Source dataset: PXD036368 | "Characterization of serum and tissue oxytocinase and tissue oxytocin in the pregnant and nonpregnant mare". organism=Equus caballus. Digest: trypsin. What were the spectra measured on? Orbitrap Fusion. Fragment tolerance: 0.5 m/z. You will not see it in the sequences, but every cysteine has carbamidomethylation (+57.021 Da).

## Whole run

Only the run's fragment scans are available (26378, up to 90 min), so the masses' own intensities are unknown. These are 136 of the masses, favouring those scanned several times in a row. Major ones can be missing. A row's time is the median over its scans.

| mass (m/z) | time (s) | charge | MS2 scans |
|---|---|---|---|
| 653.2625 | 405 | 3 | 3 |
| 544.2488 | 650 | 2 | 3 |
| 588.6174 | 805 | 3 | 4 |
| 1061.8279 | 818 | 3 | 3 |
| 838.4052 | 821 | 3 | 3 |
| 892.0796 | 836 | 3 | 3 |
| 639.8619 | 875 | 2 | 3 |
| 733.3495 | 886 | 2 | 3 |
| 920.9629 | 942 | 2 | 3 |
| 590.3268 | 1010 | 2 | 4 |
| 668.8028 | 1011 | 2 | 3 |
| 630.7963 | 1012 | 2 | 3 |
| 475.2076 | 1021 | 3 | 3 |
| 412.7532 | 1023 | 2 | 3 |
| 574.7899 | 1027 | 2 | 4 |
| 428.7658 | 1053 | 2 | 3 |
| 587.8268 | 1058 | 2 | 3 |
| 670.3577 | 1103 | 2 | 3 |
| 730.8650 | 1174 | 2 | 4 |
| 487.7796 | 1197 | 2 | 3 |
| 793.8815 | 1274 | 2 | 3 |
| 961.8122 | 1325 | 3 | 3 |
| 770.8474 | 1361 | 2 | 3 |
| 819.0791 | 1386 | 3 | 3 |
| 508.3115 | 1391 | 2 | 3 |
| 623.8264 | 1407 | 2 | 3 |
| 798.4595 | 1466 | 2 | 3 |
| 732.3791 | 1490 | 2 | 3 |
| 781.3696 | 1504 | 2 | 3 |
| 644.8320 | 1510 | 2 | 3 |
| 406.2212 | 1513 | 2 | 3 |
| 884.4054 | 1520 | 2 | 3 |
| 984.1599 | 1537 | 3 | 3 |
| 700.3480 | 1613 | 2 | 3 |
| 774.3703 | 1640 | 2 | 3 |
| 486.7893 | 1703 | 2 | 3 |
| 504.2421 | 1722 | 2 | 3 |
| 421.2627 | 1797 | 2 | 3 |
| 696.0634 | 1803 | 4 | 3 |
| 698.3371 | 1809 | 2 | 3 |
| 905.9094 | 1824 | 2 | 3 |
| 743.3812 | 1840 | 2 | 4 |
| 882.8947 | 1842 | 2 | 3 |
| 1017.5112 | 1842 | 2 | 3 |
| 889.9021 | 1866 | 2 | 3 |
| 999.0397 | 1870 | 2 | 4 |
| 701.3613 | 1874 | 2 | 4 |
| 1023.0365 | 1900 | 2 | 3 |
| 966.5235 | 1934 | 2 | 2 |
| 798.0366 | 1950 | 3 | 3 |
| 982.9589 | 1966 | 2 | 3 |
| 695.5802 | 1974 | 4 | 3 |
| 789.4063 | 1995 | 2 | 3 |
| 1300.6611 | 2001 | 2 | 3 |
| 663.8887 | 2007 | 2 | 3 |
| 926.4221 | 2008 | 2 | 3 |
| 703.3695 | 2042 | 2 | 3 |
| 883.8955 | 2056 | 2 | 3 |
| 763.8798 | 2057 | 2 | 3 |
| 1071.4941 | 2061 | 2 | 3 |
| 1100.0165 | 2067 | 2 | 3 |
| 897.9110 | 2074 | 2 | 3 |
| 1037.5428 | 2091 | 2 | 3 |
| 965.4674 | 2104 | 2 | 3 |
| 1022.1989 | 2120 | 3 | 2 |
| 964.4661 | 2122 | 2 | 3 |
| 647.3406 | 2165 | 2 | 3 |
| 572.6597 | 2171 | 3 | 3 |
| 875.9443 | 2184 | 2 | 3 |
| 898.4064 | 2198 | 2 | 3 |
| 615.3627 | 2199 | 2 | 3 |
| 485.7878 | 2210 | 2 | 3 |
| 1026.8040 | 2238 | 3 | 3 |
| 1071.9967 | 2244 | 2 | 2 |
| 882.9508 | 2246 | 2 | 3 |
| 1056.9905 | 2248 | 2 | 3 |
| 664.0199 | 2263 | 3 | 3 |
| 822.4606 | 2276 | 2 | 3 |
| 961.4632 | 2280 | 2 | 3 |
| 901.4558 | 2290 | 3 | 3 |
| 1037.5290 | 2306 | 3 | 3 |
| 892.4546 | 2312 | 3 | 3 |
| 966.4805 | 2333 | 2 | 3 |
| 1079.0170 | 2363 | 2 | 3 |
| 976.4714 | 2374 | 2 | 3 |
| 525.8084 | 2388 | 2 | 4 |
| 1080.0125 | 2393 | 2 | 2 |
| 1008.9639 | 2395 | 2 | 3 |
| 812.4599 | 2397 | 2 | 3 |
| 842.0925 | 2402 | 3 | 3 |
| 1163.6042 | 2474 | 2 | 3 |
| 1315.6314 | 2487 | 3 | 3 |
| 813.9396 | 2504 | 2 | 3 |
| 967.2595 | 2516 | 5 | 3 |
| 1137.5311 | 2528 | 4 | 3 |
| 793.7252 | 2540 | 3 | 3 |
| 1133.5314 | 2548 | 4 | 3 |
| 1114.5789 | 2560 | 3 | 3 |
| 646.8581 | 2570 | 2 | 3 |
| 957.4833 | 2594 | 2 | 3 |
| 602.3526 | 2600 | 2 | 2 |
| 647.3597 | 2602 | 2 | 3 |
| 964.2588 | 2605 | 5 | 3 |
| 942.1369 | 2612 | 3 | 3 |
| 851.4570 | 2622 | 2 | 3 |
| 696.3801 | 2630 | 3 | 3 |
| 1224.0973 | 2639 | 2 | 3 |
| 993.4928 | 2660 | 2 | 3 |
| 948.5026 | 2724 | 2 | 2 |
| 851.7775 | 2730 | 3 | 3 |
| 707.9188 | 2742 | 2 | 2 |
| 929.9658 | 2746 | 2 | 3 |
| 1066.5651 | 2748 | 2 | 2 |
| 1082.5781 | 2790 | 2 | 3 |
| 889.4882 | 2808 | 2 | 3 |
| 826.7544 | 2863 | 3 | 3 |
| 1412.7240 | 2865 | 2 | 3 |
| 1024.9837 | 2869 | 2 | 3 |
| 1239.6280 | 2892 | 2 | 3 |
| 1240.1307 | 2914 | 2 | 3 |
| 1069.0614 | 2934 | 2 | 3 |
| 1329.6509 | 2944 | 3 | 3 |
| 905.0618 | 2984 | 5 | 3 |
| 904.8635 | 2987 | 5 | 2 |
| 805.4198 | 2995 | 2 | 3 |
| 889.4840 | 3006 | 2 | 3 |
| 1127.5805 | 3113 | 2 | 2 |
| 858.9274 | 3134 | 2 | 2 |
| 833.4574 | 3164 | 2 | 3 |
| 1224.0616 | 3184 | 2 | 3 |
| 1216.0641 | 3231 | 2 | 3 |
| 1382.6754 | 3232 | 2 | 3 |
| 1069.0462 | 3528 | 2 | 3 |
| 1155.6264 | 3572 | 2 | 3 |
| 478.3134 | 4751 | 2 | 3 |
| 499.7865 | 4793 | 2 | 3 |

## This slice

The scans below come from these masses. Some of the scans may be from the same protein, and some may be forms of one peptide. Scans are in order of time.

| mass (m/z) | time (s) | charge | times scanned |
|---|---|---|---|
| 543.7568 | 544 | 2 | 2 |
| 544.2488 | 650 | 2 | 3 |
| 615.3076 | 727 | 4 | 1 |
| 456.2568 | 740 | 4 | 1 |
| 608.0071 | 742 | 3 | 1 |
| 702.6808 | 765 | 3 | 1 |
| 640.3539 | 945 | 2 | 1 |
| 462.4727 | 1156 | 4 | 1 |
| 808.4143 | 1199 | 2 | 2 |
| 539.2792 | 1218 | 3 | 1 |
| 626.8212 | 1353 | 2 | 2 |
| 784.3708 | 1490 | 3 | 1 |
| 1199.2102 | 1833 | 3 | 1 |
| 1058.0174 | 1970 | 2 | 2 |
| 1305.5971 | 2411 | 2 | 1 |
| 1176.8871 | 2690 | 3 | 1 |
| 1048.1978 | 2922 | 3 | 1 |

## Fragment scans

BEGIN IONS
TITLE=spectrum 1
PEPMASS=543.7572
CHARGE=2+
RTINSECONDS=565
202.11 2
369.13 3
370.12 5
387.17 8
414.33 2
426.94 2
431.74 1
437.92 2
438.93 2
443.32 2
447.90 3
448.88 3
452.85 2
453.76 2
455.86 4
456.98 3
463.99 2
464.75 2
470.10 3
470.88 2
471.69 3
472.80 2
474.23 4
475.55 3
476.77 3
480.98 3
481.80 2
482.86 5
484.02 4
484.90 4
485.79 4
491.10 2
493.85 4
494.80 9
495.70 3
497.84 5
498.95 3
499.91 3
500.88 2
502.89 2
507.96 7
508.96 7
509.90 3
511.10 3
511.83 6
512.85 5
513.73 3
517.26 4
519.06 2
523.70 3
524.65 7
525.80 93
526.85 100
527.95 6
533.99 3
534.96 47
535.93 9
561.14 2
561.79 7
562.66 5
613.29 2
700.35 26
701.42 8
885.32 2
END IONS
Leading candidate: SNGQPEPETK
Match confidence: 99%
Not ruled out: nothing close
Source protein: Ig-like domain-containing protein (H9GZT5)
Ions assigned:
369.13: b4-H2O
370.12: b4-NH3
387.17: b4
474.23: y4
534.96: parent-H2O++
613.29: b6
700.35: y6
701.42: y6 13C

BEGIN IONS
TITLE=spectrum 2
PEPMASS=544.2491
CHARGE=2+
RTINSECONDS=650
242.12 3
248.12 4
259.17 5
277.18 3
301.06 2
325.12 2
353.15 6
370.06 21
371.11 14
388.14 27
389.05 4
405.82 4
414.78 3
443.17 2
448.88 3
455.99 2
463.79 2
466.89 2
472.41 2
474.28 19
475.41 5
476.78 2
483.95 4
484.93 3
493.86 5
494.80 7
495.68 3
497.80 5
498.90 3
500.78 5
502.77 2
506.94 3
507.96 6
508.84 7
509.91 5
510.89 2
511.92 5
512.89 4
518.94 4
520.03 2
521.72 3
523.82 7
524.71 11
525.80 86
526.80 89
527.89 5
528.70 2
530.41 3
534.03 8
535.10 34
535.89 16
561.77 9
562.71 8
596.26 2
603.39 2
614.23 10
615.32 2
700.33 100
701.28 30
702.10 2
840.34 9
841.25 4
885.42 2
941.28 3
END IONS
Leading candidate: SN[Deamidated]GQPEPETK
Match confidence: 99%
Not ruled out: nothing close
Source protein: Ig-like domain-containing protein (H9GZT5)
Ions assigned:
242.12: b3-H2O
248.12: y2
370.06: b4-H2O
388.14: b4
389.05: b4 13C
474.28: y4
475.41: y4 13C
500.78: y9++
535.10: parent-H2O++
596.26: b6-H2O
603.39: y5
614.23: b6
615.32: b6 13C
700.33: y6
701.28: y6 13C
840.34: b8
841.25: b8 13C
885.42: y8

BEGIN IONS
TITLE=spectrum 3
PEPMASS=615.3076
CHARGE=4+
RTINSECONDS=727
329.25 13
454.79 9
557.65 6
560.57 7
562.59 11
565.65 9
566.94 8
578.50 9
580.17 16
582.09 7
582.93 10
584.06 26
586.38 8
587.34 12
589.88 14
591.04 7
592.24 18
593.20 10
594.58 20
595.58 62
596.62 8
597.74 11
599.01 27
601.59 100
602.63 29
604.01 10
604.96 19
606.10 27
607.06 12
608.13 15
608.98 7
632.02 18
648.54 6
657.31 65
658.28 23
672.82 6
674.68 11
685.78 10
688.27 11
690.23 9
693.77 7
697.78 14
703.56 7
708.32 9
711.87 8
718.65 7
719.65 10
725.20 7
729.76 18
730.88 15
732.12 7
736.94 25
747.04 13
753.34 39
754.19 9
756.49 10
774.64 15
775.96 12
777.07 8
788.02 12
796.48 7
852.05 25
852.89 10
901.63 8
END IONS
Leading candidate: HLEQRDEPQEPTNKVPEQQR
Match confidence: 99%
Not ruled out: nothing close
Source protein: Nucleoprotein TPR (TPR, F6Y257)
Ions assigned:
454.79: b7++
601.59: b15+++
632.02: b10++
657.31: y5
658.28: y5 13C
756.49: y6
775.96: y13++
788.02: b13++
852.05: b14++
901.63: b15++

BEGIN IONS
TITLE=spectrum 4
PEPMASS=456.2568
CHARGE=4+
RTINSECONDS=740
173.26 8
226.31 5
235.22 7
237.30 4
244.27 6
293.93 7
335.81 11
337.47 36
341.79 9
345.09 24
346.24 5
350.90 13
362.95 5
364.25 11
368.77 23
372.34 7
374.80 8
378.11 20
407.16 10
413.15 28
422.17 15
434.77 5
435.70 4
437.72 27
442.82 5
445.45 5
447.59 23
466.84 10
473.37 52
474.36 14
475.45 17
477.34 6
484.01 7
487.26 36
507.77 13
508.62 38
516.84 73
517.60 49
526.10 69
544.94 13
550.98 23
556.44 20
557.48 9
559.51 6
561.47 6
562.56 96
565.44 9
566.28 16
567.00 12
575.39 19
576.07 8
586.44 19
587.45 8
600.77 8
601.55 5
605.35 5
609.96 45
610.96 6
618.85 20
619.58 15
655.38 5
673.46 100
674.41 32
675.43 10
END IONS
Leading candidate: HPELKESQTVSITKPK
Match confidence: 99%
Not ruled out: nothing close
Source protein: Ig-like domain-containing protein (A0A9L0SDG9)
Ions assigned:
235.22: b2
244.27: y2
337.47: y6++
364.25: b3
372.34: y3
473.37: y4
474.36: y4 13C
475.45: b8++
477.34: b4
487.26: y13+++
516.84: b9-H2O++
526.10: b9++
544.94: y10++
562.56: y15+++
575.39: b10++
586.44: y5
587.45: y5 13C
605.35: b5
618.85: b11++
655.38: y6-H2O
673.46: y6
674.41: y6 13C

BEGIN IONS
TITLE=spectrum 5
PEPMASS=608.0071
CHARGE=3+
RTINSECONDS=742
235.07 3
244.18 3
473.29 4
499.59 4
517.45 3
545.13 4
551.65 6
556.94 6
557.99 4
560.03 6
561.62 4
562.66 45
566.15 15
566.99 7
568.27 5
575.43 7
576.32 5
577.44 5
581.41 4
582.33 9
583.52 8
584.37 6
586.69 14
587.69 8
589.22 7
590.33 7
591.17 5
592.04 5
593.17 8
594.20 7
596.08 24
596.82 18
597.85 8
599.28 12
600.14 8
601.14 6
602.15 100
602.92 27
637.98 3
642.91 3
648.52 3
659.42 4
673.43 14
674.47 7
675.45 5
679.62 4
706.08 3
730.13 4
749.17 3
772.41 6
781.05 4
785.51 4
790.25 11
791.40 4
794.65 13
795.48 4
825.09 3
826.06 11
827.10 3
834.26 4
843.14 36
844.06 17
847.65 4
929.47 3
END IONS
The same neutral mass as scan 4, at another charge and at about the same time. The peaks in common include that scan's b2, y2, y4, y5, y6 and y15+++.
Leading candidate: HPELKESQTVSITKPK
Match confidence: 99%
Not ruled out: nothing close
Source protein: Ig-like domain-containing protein (A0A9L0SDG9)
Ions assigned:
235.07: b2
244.18: y2
473.29: y4
562.66: y15+++
586.69: y5
602.15: parent-H2O+++
673.43: y6
674.47: y6 13C
772.41: y7
790.25: b14++
794.65: y14++
843.14: y15++

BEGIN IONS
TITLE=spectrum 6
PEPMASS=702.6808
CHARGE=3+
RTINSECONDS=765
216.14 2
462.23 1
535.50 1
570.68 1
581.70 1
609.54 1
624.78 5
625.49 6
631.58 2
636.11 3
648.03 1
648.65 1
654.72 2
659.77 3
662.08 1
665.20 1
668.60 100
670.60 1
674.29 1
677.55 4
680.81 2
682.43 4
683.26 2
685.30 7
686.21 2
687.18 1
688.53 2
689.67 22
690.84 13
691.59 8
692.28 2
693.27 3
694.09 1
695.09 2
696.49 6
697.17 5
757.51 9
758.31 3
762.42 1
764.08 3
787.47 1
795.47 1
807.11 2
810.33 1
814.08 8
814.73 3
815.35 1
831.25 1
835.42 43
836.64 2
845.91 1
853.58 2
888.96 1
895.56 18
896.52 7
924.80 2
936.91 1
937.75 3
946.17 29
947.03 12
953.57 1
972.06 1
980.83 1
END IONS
Leading candidate: SQTYICNVAHPASSTKVDK
Match confidence: 99%
Not ruled out: nothing close
Source protein: Ig-like domain-containing protein (H9GZT5)
Ions assigned:
216.14: b2
668.60: y13-H2O++
757.51: y14++
814.08: y15++
835.42: y8
895.56: y16++
946.17: y17++

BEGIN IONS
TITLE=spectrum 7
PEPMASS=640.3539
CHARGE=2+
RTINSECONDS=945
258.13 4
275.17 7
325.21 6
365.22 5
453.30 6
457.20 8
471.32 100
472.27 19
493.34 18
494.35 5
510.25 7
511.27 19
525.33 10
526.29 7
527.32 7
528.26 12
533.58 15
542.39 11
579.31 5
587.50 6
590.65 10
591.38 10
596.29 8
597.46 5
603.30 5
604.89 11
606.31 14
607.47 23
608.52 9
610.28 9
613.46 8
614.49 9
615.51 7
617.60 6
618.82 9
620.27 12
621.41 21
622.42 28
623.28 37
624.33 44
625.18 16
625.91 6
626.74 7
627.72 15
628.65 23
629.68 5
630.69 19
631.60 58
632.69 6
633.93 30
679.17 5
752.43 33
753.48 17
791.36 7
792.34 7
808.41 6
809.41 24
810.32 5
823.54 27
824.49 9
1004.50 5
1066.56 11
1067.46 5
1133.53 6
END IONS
Leading candidate: VNN[Deamidated]QALPAPVQK
Match confidence: 70%
Not ruled out: VN[Deamidated]NQALPAPVQK 20%; VNNQ[Deamidated]ALPAPVQK 10%
Source protein: Ig-like domain-containing protein (H9GZT5)
Ions assigned (best match):
258.13: y2-NH3
275.17: y2
453.30: y4-H2O
457.20: b4
471.32: y4
472.27: y4 13C
510.25: b5-H2O
511.27: b5-NH3
525.33: y5-NH3
528.26: b5
542.39: y5
621.41: y6-H2O
622.42: y6-NH3
623.28: b6-H2O
624.33: b6-NH3
625.18: b6-NH3 13C
631.60: parent-H2O++
752.43: y7
753.48: y7 13C
791.36: b8-H2O
809.41: b8
810.32: b8 13C
823.54: y8
824.49: y8 13C
1066.56: y10
1067.46: y10 13C
1133.53: b11

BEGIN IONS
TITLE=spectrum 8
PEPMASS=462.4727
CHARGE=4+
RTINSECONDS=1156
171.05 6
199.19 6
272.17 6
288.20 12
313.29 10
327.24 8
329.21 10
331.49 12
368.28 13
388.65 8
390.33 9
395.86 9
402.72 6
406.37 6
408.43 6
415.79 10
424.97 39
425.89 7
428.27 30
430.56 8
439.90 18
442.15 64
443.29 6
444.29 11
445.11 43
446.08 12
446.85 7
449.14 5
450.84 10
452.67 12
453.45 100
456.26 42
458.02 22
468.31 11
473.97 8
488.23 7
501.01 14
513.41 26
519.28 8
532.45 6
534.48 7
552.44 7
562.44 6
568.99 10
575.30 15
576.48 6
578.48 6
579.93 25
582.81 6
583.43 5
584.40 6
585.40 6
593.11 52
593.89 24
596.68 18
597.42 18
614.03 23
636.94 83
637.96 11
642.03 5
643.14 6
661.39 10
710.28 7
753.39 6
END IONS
Leading candidate: RGDVFSCM[Oxidation]VGHEALPR
Match confidence: 99%
Not ruled out: nothing close
Source protein: Ig-like domain-containing protein (A0A9L0SDG9)
Ions assigned:
272.17: y2
288.20: b5++
329.21: b3
368.28: y3-NH3
424.97: y11+++
428.27: b4
439.90: y8++
456.26: y4
458.02: parent-H2O++++
513.41: y9++
575.30: b5
576.48: b5 13C
585.40: y5
593.11: y10++
636.94: y11++

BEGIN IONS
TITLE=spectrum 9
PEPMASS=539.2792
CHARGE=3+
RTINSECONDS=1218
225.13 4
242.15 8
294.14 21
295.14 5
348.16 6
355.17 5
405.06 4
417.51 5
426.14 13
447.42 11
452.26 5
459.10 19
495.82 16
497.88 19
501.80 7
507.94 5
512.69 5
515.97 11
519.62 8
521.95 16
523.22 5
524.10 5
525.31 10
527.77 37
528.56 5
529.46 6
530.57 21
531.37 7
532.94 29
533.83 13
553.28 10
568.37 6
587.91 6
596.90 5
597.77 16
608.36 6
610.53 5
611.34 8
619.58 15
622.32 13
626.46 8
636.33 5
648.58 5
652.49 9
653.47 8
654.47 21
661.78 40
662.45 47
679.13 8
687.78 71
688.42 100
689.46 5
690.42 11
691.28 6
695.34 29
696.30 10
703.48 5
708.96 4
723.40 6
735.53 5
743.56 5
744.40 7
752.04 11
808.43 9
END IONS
Leading candidate: IQHQDWLSGKEFK
Match confidence: 99%
Not ruled out: nothing close
Source protein: Immunoglobulin gamma 1 heavy chain constant region (IGHC1, Q95M34)
Ions assigned:
225.13: b2-NH3
242.15: b2
294.14: y2
348.16: y6++
459.10: y11+++
495.82: b8-H2O++ or y12-H2O+++
497.88: y8++
597.77: b10++
608.36: y5
619.58: y10++
622.32: b5
661.78: b11++
687.78: y11++
695.34: y6
696.30: y6 13C
735.53: b12++
752.04: y12++
808.43: y7 or b6

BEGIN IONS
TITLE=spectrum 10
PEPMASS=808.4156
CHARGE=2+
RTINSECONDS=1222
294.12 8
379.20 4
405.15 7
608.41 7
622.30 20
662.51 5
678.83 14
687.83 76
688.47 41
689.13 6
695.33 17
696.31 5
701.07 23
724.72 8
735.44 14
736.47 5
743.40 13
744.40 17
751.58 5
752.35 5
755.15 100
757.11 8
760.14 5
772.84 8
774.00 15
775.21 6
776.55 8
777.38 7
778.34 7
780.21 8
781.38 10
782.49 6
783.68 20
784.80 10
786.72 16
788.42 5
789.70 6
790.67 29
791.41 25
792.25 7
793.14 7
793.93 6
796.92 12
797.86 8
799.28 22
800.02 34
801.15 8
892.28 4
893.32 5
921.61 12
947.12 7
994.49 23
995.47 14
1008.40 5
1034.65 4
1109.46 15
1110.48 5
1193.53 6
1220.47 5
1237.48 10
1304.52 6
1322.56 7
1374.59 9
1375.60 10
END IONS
Same neutral mass as scan 9, in a different charge state and at about the same time. The peaks in common include scan 9's b5, b12++, y2, y5, y6 and y11++.
Leading candidate: IQHQDWLSGKEFK
Match confidence: 99%
Not ruled out: nothing close
Source protein: Immunoglobulin gamma 1 heavy chain constant region (IGHC1, Q95M34)
Ions assigned:
294.12: y2
379.20: b3
608.41: y5
622.30: b5
678.83: y11-H2O++
687.83: y11++
695.33: y6
696.31: y6 13C
735.44: b12++
791.41: b6-NH3 or y7-NH3
799.28: parent-H2O++
893.32: a7
921.61: b7
994.49: y8
995.47: y8 13C
1008.40: b8
1109.46: y9
1110.48: y9 13C
1193.53: b10
1220.47: y10-NH3
1237.48: y10
1304.52: b11-H2O
1322.56: b11
1374.59: y11

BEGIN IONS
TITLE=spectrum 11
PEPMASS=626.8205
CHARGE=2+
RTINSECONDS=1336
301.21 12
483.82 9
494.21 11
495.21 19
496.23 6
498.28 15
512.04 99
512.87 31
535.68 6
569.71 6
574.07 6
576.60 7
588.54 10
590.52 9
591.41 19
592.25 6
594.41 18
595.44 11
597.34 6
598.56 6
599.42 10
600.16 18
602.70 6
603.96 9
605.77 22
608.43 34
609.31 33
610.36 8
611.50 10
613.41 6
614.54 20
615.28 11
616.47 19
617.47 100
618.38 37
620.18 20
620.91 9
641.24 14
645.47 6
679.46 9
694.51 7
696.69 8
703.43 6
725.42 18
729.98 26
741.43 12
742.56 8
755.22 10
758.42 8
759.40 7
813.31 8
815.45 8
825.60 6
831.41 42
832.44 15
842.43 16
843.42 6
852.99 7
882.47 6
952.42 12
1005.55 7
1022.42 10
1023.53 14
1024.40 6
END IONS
Leading candidate: [Gln->pyro-Glu]-QAEVTFVGHPGK
Match confidence: 99%
Not ruled out: nothing close
Source protein: Nidogen-1 (NID1, F6XH19)
Ions assigned:
301.21: y3
494.21: b5-H2O
495.21: y5 or b5-NH3
512.04: b5
512.87: b5 13C
535.68: y10++
594.41: y6
617.47: parent-H2O++
641.24: b6-H2O
741.43: y7
758.42: b7
815.45: b8
842.43: y8
843.42: y8 13C
952.42: b9

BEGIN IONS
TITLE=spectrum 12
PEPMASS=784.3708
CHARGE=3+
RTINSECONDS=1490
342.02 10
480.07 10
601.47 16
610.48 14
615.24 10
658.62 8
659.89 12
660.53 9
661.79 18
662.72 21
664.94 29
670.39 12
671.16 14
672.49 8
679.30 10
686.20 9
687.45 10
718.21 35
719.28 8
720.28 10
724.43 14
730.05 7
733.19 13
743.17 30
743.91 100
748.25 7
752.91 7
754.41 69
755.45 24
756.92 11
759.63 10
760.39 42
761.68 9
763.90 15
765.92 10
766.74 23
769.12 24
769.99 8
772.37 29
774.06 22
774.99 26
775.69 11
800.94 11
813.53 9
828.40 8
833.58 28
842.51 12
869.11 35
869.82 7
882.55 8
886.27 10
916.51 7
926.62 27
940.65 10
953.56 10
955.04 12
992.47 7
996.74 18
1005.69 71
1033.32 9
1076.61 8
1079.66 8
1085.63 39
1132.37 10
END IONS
Leading candidate: LSGKPTHVNVSVVM[Oxidation]AEADGTCY
Match confidence: 99%
Not ruled out: nothing close
Source protein: Ig-like domain-containing protein (A0A9L0SDG9)
Ions assigned:
342.02: y2
601.47: b12-H2O++
610.48: b12++
615.24: y5
659.89: b13++
686.20: y6
760.39: b15-H2O++ or b15-NH3++
769.12: b15++
833.58: b16++
869.11: b17++
886.27: y8
916.51: b9-H2O
926.62: b18++
955.04: b19++
1005.69: b20++
1033.32: y9
1085.63: b21++
1132.37: y10

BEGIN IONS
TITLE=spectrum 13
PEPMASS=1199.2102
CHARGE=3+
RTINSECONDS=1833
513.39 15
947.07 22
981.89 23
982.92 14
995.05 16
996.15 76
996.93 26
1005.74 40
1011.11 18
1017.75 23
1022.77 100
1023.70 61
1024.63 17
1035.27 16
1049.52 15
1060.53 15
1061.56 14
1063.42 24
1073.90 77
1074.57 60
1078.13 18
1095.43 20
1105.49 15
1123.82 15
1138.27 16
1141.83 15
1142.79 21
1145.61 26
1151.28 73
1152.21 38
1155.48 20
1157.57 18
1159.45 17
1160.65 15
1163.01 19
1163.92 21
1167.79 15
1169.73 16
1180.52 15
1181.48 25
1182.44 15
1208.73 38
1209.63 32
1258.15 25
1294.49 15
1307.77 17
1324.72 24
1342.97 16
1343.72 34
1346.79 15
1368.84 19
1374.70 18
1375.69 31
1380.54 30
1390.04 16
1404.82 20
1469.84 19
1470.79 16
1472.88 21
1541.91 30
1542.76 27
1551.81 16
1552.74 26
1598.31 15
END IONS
Leading candidate: FSEEGTCVAVVDERPINYCASGLHDCDIPQR at M+1
Match confidence: 90%
Not ruled out: nothing close
Source protein: Nidogen-1 (NID1, F6XH19)
Ions assigned:
513.39: y4
1151.28: y19++
1208.73: y20++
1258.15: y21++
1294.49: b12
1307.77: y22++
1346.79: b24++
1368.84: y12
1472.88: y25++
1541.91: b27++
1551.81: y27++
1598.31: b28++

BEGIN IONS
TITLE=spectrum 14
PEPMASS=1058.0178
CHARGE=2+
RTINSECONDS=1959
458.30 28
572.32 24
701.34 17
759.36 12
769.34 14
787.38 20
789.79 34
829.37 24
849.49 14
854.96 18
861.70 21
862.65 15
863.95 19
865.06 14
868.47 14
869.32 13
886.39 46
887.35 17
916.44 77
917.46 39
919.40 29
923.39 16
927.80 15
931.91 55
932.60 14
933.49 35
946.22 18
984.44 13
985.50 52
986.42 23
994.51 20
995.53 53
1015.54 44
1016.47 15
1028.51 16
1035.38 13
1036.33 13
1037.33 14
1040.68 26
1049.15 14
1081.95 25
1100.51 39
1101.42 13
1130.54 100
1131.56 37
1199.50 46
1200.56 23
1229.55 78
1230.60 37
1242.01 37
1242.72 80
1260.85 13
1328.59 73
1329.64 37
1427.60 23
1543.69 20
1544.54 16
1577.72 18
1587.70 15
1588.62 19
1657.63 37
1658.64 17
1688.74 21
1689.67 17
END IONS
Leading candidate: TPEVTCVVVDVSQENPDVK
Match confidence: 99%
Not ruled out: nothing close
Source protein: Immunoglobulin gamma 1 heavy chain constant region (IGHC1, Q95M34)
Ions assigned:
458.30: y4
572.32: y5
701.34: y6
759.36: a7
769.34: b7-H2O
787.38: b7
829.37: y7
868.47: b8-H2O
886.39: b8
887.35: b8 13C
916.44: y8
917.46: y8 13C
985.50: b9
986.42: b9 13C
1015.54: y9
1016.47: y9 13C
1049.15: parent-H2O++
1100.51: b10
1101.42: b10 13C
1130.54: y10
1131.56: y10 13C
1199.50: b11
1200.56: b11 13C
1229.55: y11
1230.60: y11 13C
1328.59: y12
1329.64: y12 13C
1427.60: y13
1543.69: b14
1544.54: b14 13C
1587.70: y14
1657.63: b15
1658.64: b15 13C
1688.74: y15
1689.67: y15 13C

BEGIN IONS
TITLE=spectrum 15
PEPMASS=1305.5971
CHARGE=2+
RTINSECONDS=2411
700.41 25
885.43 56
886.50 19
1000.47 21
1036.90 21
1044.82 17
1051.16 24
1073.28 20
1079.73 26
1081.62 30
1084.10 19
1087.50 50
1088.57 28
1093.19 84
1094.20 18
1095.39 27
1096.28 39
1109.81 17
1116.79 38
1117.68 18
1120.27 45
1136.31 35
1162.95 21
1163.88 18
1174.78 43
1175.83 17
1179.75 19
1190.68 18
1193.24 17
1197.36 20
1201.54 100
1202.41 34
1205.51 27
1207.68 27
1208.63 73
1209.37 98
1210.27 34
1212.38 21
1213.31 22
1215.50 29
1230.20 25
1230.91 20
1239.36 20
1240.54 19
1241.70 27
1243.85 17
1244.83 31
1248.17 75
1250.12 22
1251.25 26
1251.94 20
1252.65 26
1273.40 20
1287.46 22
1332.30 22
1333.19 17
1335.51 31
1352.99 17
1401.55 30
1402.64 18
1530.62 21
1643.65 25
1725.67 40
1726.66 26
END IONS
Leading candidate: DFYPTDIDIEWKSN[Deamidated]GQPEPETK
Match confidence: 98%
Not ruled out: nothing close
Source protein: Ig-like domain-containing protein (H9GZT5)
Ions assigned:
700.41: y6
885.43: y8
886.50: y8 13C
1000.47: y9
1087.50: y10
1088.57: y10 13C
1093.19: y19++
1174.78: y20++
1209.37: b10
1210.27: b10 13C
1215.50: y11
1248.17: y21++
1401.55: y12
1402.64: y12 13C
1530.62: y13
1643.65: y14
1725.67: b14
1726.66: b14 13C

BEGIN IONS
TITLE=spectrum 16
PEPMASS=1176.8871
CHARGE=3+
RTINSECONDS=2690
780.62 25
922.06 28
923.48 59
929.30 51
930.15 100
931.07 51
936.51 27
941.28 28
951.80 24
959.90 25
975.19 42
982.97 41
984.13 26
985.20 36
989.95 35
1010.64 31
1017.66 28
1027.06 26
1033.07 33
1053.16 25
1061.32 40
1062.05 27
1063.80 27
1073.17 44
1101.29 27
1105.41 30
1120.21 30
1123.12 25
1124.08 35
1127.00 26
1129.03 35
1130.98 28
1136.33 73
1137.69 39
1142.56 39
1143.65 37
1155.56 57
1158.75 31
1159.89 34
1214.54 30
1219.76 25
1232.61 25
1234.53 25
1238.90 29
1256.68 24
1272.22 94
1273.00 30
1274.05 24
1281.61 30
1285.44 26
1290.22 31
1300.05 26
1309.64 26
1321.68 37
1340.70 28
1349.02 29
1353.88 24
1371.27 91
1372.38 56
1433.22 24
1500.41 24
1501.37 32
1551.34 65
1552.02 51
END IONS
Leading candidate: TPEVTCVVVDVSQENPDVKFNWYM[Oxidation]DGVEVR at M+1
Match confidence: 45%
Not ruled out: nothing close
Source protein: Immunoglobulin gamma 1 heavy chain constant region (IGHC1, Q95M34), if the peptide is right
Ions assigned:
780.62: y12++
985.20: b18++
1214.54: y20++
1272.22: y21++
1321.68: y22++
1371.27: y23++
1551.34: y26++

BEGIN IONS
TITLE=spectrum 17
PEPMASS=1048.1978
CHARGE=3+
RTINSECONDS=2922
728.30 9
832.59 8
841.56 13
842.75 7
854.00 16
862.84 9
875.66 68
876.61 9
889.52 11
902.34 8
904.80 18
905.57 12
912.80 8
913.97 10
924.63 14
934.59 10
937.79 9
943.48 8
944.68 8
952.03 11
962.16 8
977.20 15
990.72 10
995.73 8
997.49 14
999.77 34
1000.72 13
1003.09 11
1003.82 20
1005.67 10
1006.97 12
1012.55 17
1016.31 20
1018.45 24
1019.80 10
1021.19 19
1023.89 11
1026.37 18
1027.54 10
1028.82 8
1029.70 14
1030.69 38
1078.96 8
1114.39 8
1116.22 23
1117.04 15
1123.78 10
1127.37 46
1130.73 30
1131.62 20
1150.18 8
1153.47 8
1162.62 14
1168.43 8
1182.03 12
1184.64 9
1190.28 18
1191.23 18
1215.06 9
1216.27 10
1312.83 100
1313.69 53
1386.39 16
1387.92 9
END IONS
Leading candidate: none found

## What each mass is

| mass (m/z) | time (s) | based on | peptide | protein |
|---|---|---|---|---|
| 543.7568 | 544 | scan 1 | SNGQPEPETK | Ig-like domain-containing protein (H9GZT5) |
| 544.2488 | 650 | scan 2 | SN[Deamidated]GQPEPETK | Ig-like domain-containing protein (H9GZT5) |
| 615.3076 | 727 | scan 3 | HLEQRDEPQEPTNKVPEQQR | TPR |
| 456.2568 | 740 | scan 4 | HPELKESQTVSITKPK | Ig-like domain-containing protein (A0A9L0SDG9) |
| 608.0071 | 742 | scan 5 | HPELKESQTVSITKPK | Ig-like domain-containing protein (A0A9L0SDG9) |
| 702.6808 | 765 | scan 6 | SQTYICNVAHPASSTKVDK | Ig-like domain-containing protein (H9GZT5) |
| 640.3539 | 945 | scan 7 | VNN[Deamidated]QALPAPVQK (site uncertain) | Ig-like domain-containing protein (H9GZT5) |
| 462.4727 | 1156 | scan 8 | RGDVFSCM[Oxidation]VGHEALPR | Ig-like domain-containing protein (A0A9L0SDG9) |
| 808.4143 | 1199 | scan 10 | IQHQDWLSGKEFK | IGHC1 |
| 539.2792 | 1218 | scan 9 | IQHQDWLSGKEFK | IGHC1 |
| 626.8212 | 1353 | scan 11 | [Gln->pyro-Glu]-QAEVTFVGHPGK | NID1 |
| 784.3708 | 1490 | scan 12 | LSGKPTHVNVSVVM[Oxidation]AEADGTCY | Ig-like domain-containing protein (A0A9L0SDG9) |
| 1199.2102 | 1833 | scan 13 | FSEEGTCVAVVDERPINYCASGLHDCDIPQR at M+1 | NID1 |
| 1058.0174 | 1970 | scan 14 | TPEVTCVVVDVSQENPDVK | IGHC1 |
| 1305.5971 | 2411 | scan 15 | DFYPTDIDIEWKSN[Deamidated]GQPEPETK | Ig-like domain-containing protein (H9GZT5) |
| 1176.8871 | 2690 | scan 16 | TPEVTCVVVDVSQENPDVKFNWYM[Oxidation]DGVEVR at M+1 (only a guess) | IGHC1, if the peptide is right |
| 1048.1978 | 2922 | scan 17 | unassigned | - |

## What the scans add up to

- Scans 1, 2, 6, 7 and 15: 4 peptides of Ig-like domain-containing protein (H9GZT5). These scans cover residues 174-192, 298-309 and 346-367 of its 493 residues.
- Scans 4, 5, 8 and 12: 3 peptides of Ig-like domain-containing protein (A0A9L0SDG9). These scans cover residues 239-254, 339-354 and 364-385 of its 385 residues.
- Scans 9, 10 and 14: 2 peptides of Immunoglobulin gamma 1 heavy chain constant region (IGHC1, Q95M34). These scans cover residues 144-162 and 196-208 of its 337 residues. Scan 16 may belong here too.
- Scans 11 and 13: 2 peptides of Nidogen-1 (NID1, F6XH19). These scans cover residues 538-549 and 763-793 of its 1266 residues.